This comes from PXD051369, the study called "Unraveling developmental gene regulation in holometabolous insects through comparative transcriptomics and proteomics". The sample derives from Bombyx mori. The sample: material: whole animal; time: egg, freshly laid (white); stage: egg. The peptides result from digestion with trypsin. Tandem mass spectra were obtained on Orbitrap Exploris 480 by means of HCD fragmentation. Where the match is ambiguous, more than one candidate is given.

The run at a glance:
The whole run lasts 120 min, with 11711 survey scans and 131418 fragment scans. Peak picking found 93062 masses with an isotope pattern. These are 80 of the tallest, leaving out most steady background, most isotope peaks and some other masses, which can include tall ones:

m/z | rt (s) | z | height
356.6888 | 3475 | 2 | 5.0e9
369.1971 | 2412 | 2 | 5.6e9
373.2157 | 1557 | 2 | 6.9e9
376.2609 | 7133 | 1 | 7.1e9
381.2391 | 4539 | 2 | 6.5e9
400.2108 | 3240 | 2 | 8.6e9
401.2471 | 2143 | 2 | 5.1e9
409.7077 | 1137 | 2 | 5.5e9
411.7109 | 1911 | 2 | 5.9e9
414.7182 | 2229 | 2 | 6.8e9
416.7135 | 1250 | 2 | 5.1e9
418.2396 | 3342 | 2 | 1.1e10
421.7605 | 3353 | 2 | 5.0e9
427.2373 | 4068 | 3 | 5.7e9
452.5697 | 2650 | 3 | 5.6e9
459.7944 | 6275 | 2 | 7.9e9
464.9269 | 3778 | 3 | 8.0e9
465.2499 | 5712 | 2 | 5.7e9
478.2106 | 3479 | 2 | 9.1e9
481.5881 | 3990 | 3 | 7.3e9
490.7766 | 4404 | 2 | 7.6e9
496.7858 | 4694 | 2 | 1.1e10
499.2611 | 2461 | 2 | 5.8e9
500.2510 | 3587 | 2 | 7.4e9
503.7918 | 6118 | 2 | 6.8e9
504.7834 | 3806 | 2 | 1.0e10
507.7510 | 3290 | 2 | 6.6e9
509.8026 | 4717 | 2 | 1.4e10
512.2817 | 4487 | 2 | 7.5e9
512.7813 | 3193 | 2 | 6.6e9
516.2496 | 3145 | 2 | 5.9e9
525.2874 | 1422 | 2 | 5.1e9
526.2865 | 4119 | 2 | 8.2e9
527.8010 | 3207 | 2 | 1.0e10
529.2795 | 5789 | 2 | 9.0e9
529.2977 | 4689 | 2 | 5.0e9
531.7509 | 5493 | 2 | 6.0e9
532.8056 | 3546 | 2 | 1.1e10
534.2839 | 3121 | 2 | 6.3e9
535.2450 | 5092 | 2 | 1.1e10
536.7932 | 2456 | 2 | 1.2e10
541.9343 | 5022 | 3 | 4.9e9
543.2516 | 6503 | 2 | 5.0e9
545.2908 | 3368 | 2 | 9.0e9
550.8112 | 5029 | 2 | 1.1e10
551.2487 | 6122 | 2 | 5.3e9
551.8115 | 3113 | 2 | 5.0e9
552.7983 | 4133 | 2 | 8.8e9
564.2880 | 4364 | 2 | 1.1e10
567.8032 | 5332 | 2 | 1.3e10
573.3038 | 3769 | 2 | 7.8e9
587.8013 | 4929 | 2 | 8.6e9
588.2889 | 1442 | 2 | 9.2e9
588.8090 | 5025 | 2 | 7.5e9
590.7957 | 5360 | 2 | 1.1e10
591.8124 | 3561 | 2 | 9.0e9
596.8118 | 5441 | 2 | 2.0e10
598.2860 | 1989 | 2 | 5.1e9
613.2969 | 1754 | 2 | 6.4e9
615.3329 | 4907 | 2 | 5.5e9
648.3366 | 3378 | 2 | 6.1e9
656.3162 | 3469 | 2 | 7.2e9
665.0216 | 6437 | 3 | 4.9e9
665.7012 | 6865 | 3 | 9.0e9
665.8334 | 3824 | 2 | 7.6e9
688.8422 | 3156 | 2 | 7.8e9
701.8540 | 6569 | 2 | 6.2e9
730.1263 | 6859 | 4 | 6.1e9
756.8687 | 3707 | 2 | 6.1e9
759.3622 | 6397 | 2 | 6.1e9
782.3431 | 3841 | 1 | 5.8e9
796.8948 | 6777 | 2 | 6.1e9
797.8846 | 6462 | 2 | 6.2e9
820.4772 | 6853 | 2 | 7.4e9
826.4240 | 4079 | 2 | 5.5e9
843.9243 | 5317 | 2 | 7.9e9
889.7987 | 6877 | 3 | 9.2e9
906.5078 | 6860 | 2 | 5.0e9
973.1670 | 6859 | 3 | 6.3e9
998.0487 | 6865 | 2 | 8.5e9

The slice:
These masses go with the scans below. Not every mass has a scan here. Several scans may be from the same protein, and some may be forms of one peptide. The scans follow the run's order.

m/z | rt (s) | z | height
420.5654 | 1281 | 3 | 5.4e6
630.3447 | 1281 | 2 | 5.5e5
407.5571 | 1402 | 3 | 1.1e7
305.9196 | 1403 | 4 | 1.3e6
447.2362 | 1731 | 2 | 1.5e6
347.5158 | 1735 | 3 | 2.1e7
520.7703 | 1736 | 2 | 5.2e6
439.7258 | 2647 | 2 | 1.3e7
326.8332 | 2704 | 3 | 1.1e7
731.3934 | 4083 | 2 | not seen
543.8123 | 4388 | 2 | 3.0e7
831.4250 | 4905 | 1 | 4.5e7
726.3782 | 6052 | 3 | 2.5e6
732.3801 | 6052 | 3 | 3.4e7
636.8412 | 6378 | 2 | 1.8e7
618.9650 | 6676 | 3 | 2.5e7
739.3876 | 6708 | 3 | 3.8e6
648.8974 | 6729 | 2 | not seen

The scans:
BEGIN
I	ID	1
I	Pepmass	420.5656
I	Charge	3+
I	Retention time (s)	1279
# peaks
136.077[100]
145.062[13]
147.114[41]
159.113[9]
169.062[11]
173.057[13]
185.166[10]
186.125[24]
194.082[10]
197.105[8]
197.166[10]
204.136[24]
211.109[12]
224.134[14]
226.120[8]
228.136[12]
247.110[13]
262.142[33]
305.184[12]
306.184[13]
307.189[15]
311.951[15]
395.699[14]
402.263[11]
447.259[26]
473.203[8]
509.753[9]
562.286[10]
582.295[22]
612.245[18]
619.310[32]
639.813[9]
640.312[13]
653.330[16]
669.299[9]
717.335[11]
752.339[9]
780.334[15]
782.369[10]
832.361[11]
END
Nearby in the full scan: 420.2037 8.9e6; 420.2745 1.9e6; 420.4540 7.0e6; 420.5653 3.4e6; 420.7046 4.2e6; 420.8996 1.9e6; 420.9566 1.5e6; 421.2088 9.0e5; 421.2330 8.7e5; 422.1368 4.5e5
Labelled peaks: y1 +K at 147.114, y2 +G at 204.136, y3 +T at 305.184, y5 +YN at 582.295, y6 +A at 653.330, y7++ +H at 395.699, y9++ +VE at 509.753, y2-H2O at 186.125, Y immonium at 136.077
Likeliest peptide: KIVEHAYNTGK [0.99]

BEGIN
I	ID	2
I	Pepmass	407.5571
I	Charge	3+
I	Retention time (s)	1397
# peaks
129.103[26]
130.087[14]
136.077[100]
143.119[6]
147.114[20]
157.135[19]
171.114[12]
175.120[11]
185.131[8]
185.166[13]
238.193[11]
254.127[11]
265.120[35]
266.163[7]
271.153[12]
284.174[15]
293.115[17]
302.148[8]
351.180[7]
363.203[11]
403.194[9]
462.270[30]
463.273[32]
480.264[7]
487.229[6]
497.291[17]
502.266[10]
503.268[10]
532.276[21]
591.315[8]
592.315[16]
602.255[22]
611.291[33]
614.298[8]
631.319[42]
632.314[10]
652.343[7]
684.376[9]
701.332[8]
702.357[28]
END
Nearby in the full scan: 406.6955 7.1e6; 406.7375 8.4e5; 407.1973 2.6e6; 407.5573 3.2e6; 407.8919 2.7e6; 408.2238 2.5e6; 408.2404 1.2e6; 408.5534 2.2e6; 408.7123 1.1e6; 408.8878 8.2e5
Labelled peaks: y1 +K at 147.114, y2 +H at 284.174, y4 +NV at 497.291, b2 +NR at 271.153, b6 at 611.291, y1-H2O at 129.103, y1-NH3 at 130.087, y2-H2O at 266.163, y4-NH3 at 480.264, b2-NH3 at 254.127, b3-NH3 at 351.180
Likeliest peptide: NRPEGGLNVHK [0.99]

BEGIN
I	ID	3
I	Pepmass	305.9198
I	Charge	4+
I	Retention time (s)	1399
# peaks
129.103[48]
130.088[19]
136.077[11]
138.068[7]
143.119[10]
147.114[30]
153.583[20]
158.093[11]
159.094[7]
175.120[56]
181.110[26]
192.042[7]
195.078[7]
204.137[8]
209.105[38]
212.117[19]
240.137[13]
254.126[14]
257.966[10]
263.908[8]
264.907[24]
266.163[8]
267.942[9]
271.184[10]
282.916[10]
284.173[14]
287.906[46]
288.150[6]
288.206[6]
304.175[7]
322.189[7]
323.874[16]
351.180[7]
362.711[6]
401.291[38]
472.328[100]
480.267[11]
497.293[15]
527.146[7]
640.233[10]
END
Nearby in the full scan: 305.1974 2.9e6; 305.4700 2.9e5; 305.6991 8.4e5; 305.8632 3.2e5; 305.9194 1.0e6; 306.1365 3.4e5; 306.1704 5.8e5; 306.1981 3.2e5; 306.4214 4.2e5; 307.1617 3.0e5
Labelled peaks: y1 +K at 147.114, y2 +H at 284.173, y7++ at 362.711, b2++ +NR at 136.077, y1-H2O at 129.103, y1-NH3 at 130.088, y2-H2O at 266.163, b2-NH3 at 254.126, b3-NH3 at 351.180
Likeliest peptide: NRPEGGLNVHK [0.90]

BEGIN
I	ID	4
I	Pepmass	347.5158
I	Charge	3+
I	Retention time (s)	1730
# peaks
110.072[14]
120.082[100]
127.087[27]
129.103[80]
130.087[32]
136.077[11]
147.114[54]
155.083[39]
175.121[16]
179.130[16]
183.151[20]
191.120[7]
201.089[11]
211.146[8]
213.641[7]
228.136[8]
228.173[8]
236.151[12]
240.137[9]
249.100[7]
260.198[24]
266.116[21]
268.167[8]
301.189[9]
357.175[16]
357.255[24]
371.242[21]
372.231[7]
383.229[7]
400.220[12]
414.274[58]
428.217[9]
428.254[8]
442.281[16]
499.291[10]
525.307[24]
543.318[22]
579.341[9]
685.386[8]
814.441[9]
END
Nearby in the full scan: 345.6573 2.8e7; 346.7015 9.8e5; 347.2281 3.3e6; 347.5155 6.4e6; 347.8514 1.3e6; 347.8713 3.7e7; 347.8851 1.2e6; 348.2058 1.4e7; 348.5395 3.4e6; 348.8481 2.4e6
Labelled peaks: y1 +R at 175.121, y3 +PV at 371.242, y4 +A at 442.281, y5 +H at 579.341, a2 at 191.120, int(APV) at 268.167, H immonium at 110.072, F immonium at 120.082
Likeliest peptide: FAQDHAPVR [0.98]
Probably co-isolated: VKEAAEGPLK, charge 3, m/z 347.87; its peaks: y1 at 147.114, b2 at 228.173, y2 at 260.198, y4 at 414.274, b4 at 428.254, b5 at 499.291, y7 at 685.386

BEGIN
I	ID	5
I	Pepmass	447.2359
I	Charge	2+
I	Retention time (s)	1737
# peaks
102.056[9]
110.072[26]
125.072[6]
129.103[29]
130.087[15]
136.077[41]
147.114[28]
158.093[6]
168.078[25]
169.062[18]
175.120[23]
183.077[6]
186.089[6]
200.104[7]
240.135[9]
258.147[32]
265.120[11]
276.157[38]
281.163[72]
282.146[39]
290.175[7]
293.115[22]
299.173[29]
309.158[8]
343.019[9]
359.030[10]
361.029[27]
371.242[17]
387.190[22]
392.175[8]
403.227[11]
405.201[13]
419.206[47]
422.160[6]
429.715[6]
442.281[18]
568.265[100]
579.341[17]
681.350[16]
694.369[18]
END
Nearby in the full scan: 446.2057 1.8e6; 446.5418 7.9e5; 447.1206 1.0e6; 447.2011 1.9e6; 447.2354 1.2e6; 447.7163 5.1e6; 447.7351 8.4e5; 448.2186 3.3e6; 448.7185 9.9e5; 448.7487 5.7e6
Against scan 4, this peptide measures about 147.07 Da lighter. Recurring here: scan 4's y1, y3, y4 and y5.
Labelled peaks: y1 +R at 175.120, y3 +PV at 371.242, y4 +A at 442.281, y5 +H at 579.341, y5++ at 290.175, y6 +D at 694.369, b2 +AQ at 200.104, y1-NH3 at 158.093, b2-NH3 at 183.077, H immonium at 110.072
Likeliest peptide: AQDHAPVR [0.99]

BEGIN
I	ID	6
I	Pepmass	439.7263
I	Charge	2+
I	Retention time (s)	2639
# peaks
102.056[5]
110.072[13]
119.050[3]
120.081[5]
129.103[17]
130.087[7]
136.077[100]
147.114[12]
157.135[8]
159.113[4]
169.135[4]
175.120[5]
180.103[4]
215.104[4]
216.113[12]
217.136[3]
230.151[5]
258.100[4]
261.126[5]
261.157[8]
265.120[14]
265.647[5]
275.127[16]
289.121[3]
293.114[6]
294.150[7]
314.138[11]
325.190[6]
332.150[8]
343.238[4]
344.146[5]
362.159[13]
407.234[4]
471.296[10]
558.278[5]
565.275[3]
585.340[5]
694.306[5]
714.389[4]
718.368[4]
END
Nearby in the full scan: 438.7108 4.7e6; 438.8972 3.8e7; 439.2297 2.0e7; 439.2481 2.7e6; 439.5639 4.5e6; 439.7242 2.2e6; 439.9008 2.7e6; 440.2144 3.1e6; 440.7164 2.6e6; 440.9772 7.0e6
Labelled peaks: y1 +K at 147.114, y2 +N at 261.157, y4 +PL at 471.296, y5 +N at 585.340, y6 +E at 714.389, b2 +YE at 293.114, y1-H2O at 129.103, y1-NH3 at 130.087, a2 at 265.120, int(NPL) at 325.190, E immonium at 102.056, Y immonium at 136.077
Likeliest peptide: YENPLNK as its M+1 isotope [0.99]

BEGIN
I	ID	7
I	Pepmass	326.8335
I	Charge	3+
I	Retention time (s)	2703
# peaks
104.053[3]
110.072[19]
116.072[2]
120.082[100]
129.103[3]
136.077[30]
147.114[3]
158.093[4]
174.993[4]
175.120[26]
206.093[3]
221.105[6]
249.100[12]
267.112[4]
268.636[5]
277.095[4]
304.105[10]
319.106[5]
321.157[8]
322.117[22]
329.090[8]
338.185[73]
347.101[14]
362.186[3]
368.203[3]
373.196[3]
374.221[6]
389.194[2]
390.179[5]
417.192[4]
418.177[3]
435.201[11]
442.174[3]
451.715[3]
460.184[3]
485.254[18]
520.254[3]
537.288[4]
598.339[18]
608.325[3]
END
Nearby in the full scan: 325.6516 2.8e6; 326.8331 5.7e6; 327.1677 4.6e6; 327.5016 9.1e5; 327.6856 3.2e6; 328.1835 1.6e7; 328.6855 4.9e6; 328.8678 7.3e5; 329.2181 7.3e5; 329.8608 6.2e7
Labelled peaks: y1 +R at 175.120, y2 +Y at 338.185, y3 +F at 485.254, y4 +L at 598.339, y5++ +H at 368.203, b5++ at 321.157, y1-NH3 at 158.093, int(EH-H2O) at 249.100, int(EH) at 267.112, H immonium at 110.072, F immonium at 120.082, Y immonium at 136.077
Likeliest peptide: NEHLFYR [0.99]

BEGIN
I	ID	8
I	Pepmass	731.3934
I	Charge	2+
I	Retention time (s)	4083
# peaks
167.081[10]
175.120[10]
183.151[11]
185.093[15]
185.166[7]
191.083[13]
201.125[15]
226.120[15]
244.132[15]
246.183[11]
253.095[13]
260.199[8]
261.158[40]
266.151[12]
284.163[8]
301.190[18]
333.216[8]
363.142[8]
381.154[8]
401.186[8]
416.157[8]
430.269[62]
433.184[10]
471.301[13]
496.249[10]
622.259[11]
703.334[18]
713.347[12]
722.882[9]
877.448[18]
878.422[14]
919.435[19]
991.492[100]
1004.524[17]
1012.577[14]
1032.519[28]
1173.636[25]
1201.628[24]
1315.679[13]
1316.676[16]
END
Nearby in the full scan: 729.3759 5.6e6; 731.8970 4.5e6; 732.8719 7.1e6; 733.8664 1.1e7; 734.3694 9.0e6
Labelled peaks: y2 +NK at 261.158, y4 +PL at 471.301, b2 +LS at 201.125, b7 at 877.448, b8 +N at 991.492, b8++ at 496.249, b10 +PL at 1201.628, b11 +N at 1315.679, y2-NH3 at 244.132, a10 at 1173.636, precursor-NH3++ at 722.882, b11 13C at 1316.676
Likeliest peptide: LSIDRYENPLNK [0.90]

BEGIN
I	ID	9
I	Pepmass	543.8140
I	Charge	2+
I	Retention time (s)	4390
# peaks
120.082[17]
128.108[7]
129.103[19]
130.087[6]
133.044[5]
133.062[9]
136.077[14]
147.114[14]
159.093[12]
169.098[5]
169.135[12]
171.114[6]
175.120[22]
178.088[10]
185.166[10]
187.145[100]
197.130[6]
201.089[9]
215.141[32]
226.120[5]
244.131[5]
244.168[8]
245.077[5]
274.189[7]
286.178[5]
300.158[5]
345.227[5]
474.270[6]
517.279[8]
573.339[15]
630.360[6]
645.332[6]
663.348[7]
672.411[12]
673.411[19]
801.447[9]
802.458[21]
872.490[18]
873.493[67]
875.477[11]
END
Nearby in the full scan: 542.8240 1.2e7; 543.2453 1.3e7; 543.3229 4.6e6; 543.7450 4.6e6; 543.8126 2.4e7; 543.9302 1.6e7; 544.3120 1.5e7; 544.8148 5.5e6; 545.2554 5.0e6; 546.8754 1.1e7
Labelled peaks: y1 +R at 175.120, y3 +VA at 345.227, y4 +E at 474.270, y5 +V at 573.339, y6 +V at 672.411, y7 +E at 801.447, y8 +A at 872.490, b2 +TL at 215.141, b3 +A at 286.178, b2-H2O at 197.130, a2 at 187.145, int(VA) at 171.114, int(AE) at 201.089, int(AEV) at 300.158
Likeliest peptide: TLAEVVEVAR [0.99]

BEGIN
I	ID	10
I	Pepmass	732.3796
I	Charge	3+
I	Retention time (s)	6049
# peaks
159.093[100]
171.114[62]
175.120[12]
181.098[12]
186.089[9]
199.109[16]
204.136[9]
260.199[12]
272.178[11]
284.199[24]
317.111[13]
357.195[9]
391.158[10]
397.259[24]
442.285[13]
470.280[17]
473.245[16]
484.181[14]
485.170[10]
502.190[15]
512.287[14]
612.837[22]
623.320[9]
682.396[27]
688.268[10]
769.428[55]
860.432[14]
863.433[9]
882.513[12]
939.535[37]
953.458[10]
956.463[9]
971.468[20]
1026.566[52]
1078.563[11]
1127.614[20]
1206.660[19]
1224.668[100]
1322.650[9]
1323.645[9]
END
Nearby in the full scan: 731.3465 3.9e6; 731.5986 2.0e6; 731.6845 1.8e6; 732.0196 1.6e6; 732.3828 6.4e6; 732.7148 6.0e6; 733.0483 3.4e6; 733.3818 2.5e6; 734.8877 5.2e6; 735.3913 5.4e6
Labelled peaks: y2 +LK at 260.199, y3 +H at 397.259, y4 +D at 512.287, y6 +GL at 682.396, y7 +S at 769.428, y8 +L at 882.513, y9 +G at 939.535, y10 +S at 1026.566, y11 +T at 1127.614, y12 +P at 1224.668, y12++ at 612.837, y18++ at 863.433, y19++ +W at 956.463, b2 +IG at 171.114, b3 +L at 284.199, b4 +W at 470.280, b10 at 971.468, y12-H2O at 1206.660, b10-H2O at 953.458, a4 at 442.285, int(PT-H2O) at 181.098, int(GQ) at 186.089, int(PT) at 199.109, int(GSGD) at 317.111, int(GLW) at 357.195, W immonium at 159.093
Likeliest peptide: IGLWGSGDGQPTSGLSGLDHLK [0.99]

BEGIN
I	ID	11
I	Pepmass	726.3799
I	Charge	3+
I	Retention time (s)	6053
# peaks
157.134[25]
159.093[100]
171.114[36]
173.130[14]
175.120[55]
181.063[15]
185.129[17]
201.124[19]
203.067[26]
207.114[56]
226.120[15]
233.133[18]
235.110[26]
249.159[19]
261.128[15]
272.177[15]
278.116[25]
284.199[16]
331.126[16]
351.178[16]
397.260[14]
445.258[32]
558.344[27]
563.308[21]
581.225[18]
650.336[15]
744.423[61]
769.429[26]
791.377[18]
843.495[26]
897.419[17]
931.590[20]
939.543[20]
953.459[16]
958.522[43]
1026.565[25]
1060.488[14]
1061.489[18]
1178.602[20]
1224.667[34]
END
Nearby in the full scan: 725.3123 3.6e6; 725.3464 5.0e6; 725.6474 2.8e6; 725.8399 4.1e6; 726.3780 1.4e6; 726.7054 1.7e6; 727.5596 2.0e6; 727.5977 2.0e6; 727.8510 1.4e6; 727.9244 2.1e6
Labelled peaks: y3 +HLK at 397.260, y7 at 769.429, y9 +GL at 939.543, y10 +S at 1026.565, y12 +PT at 1224.667, b2 +IG at 171.114, b3 +L at 284.199, b10 at 953.459, W immonium at 159.093
Likeliest peptide: IGLWGSGD[-18.0106]GQPTSGLSGLDHLK [0.25]; alternatively IGLWGS[-18.0106]GDGQPTSGLSGLDHLK [0.15]
Positional isomers that this scan does not fully resolve.

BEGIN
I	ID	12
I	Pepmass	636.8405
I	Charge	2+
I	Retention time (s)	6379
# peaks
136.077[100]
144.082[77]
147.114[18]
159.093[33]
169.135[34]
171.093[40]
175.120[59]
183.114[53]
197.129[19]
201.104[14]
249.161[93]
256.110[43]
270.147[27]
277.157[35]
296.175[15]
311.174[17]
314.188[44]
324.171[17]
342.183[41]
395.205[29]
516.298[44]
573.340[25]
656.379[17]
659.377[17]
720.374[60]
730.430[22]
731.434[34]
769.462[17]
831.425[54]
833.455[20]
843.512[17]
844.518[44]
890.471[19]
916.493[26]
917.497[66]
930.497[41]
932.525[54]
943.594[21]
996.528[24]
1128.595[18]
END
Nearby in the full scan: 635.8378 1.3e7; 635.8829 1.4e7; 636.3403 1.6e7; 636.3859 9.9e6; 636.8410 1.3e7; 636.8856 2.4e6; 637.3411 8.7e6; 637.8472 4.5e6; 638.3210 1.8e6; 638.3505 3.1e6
Labelled peaks: y1 +R at 175.120, y5 at 573.340, y6 +M[+15.9949] at 720.374, y7 +L at 833.455, y8 +Y at 996.528, b2 +YI at 277.157, y6-CH4SO at 656.379, y7-CH4SO at 769.462, y8-CH4SO at 932.525, a2 at 249.161, Y immonium at 136.077
Likeliest peptide: YIYLM[+15.9949]GLLDR [0.99]

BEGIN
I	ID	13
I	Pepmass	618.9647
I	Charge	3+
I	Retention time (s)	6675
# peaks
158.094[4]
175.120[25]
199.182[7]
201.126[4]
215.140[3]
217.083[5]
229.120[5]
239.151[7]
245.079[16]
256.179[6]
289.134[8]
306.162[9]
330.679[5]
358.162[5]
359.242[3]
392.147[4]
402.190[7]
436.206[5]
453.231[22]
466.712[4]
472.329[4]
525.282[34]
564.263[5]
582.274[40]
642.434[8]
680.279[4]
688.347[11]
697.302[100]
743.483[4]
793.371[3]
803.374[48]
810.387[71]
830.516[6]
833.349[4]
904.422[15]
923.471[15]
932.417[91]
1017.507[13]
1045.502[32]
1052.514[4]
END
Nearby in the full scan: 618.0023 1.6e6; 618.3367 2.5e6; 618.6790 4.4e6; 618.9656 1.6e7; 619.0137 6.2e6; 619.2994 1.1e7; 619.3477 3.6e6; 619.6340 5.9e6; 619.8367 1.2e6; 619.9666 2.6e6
Labelled peaks: y1 +R at 175.120, y2 +M at 306.162, y3 +F at 453.231, y4 +E at 582.274, y5 +D at 697.302, y6 +L at 810.387, y7 +L at 923.471, y8 +E at 1052.514, b2 +VR at 256.179, b5 +GPD at 525.282, b6 +Y at 688.347, b7 +D at 803.374, b7++ at 402.190, b8 +E at 932.417, b8++ at 466.712, b9 +L at 1045.502, y1-NH3 at 158.094, y2-NH3 at 289.134, y3-NH3 at 436.206, y4-H2O at 564.263, y5-NH3 at 680.279, b2-NH3 at 239.151, a8 at 904.422, a9 at 1017.507, int(LD-CO) at 201.126, int(DE-CO) at 217.083, int(LD) at 229.120, int(DE) at 245.079, int(DEL) at 358.162, int(DEF) at 392.147
Likeliest peptide: VRGPDYDELLDEFMR [0.99]

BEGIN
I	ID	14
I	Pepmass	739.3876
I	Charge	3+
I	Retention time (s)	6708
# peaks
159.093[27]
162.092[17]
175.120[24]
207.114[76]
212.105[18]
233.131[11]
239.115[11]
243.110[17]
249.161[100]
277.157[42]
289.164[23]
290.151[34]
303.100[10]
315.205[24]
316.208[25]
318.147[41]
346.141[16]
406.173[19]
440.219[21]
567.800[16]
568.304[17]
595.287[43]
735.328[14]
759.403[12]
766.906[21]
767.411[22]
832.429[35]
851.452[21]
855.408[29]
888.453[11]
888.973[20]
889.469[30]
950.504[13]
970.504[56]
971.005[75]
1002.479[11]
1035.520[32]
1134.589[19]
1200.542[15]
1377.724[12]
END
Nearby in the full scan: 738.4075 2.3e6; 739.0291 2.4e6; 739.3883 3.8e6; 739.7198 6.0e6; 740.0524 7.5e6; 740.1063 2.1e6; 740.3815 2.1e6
Labelled peaks: y1 +R at 175.120, y8 at 1134.589, y8++ at 567.800, y12++ at 766.906, y13++ +M at 832.429, y14++ +L at 888.973, y15++ +Y at 970.504, b2 +YI at 277.157, b3 +Y at 440.219, a2 at 249.161, y8++ 13C at 568.304, y12++ 13C at 767.411, y14++ 13C at 889.469, y15++ 13C at 971.005
Likeliest peptide: YIYLMGLLDRNEHLFYR [0.90]

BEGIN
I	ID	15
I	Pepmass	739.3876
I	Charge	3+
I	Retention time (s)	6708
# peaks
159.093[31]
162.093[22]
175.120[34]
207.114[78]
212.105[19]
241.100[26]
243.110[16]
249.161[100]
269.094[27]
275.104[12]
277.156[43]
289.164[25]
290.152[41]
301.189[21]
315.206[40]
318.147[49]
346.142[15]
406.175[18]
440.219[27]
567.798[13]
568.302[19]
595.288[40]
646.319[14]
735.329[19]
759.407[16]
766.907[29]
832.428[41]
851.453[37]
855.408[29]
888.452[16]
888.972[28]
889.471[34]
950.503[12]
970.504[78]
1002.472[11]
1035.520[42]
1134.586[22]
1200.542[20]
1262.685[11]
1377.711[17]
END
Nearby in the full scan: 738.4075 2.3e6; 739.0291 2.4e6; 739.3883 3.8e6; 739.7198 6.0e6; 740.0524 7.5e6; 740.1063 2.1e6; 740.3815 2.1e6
The same precursor as scan 14 and at about the same time. Shared peaks include scan 14's b3, y1, y8, y8++, y12++, y13++, y14++ and y15++.
Labelled peaks: y1 +R at 175.120, y8 at 1134.586, y8++ at 567.798, y12++ at 766.907, y13++ +M at 832.428, y14++ +L at 888.972, y15++ +Y at 970.504, b2 +YI at 277.156, b3 +Y at 440.219, a2 at 249.161, y14++ 13C at 889.471
Likeliest peptide: YIYLMGLLDRNEHLFYR [0.90]

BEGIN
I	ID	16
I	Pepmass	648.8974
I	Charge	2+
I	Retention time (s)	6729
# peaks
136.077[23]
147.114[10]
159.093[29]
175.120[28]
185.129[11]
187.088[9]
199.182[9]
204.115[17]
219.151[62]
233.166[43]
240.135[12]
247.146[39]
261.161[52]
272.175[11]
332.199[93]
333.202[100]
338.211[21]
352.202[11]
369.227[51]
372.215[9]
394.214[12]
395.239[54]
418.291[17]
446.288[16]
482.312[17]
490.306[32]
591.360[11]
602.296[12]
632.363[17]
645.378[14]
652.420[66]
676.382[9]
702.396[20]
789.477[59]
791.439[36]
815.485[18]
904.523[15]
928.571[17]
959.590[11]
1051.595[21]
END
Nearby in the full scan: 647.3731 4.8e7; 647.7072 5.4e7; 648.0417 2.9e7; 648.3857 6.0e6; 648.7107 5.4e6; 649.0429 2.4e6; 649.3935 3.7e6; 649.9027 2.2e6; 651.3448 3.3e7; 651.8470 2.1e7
Labelled peaks: y1 +R at 175.120, y2 +P at 272.175, y3 +P at 369.227, y4 +L at 482.312, y6 +GL at 652.420, y7 +H at 789.477, y7++ at 395.239, y9 +GI at 959.590, b3 +[-17.0265]-QLL at 338.211, b6 +GIH at 645.378, b7 +G at 702.396, b8 +L at 815.485, b9 +L at 928.571, y3-NH3 at 352.202, b5-H2O at 490.306
Likeliest peptide: [-17.0265]-QLLGIHGLLPPR [0.99]

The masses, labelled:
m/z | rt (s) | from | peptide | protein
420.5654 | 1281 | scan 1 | KIVEHAYNTGK | Malic enzyme (A0A8R2GBT1)
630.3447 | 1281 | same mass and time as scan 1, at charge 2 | KIVEHAYNTGK | Malic enzyme (A0A8R2GBT1)
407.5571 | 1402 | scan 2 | NRPEGGLNVHK | Malic enzyme (A0A8R2GBT1)
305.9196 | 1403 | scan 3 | NRPEGGLNVHK | Malic enzyme (A0A8R2GBT1)
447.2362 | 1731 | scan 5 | AQDHAPVR | Malic enzyme (A0A8R2GBT1)
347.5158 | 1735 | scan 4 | FAQDHAPVR | Malic enzyme (A0A8R2GBT1)
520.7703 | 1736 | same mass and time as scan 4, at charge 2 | FAQDHAPVR | Malic enzyme (A0A8R2GBT1)
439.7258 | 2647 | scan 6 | YENPLNK as its M+1 isotope | Malic enzyme (A0A8R2GBT1)
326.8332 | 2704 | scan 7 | NEHLFYR | Malic enzyme (A0A8R2GBT1)
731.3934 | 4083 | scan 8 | LSIDRYENPLNK | Malic enzyme (A0A8R2GBT1)
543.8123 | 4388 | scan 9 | TLAEVVEVAR | Malic enzyme (A0A8R2GBT1)
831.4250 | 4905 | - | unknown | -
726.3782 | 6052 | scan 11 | IGLWGSGD[-18.0106]GQPTSGLSGLDHLK (only a guess) | Malic enzyme (A0A8R2GBT1), if the peptide is right
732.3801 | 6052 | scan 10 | IGLWGSGDGQPTSGLSGLDHLK | Malic enzyme (A0A8R2GBT1)
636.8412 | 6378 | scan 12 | YIYLM[+15.9949]GLLDR | Malic enzyme (A0A8R2GBT1)
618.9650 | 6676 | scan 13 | VRGPDYDELLDEFMR | Malic enzyme (A0A8R2GBT1)
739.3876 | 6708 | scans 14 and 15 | YIYLMGLLDRNEHLFYR | Malic enzyme (A0A8R2GBT1)
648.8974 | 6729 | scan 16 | [-17.0265]-QLLGIHGLLPPR | Malic enzyme (A0A8R2GBT1)

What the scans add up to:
- Scans 1, 2, 3, 4, 5, 6, 7, 8, 9, 10, 12, 13, 14, 15 and 16: 13 peptides of Malic enzyme (100101182, A0A8R2GBT1). These scans cover residues 73-94, 110-121, 134-162, 290-304, 417-427, 430-448 and 592-602 of its 645 residues. Scan 11 may belong here too.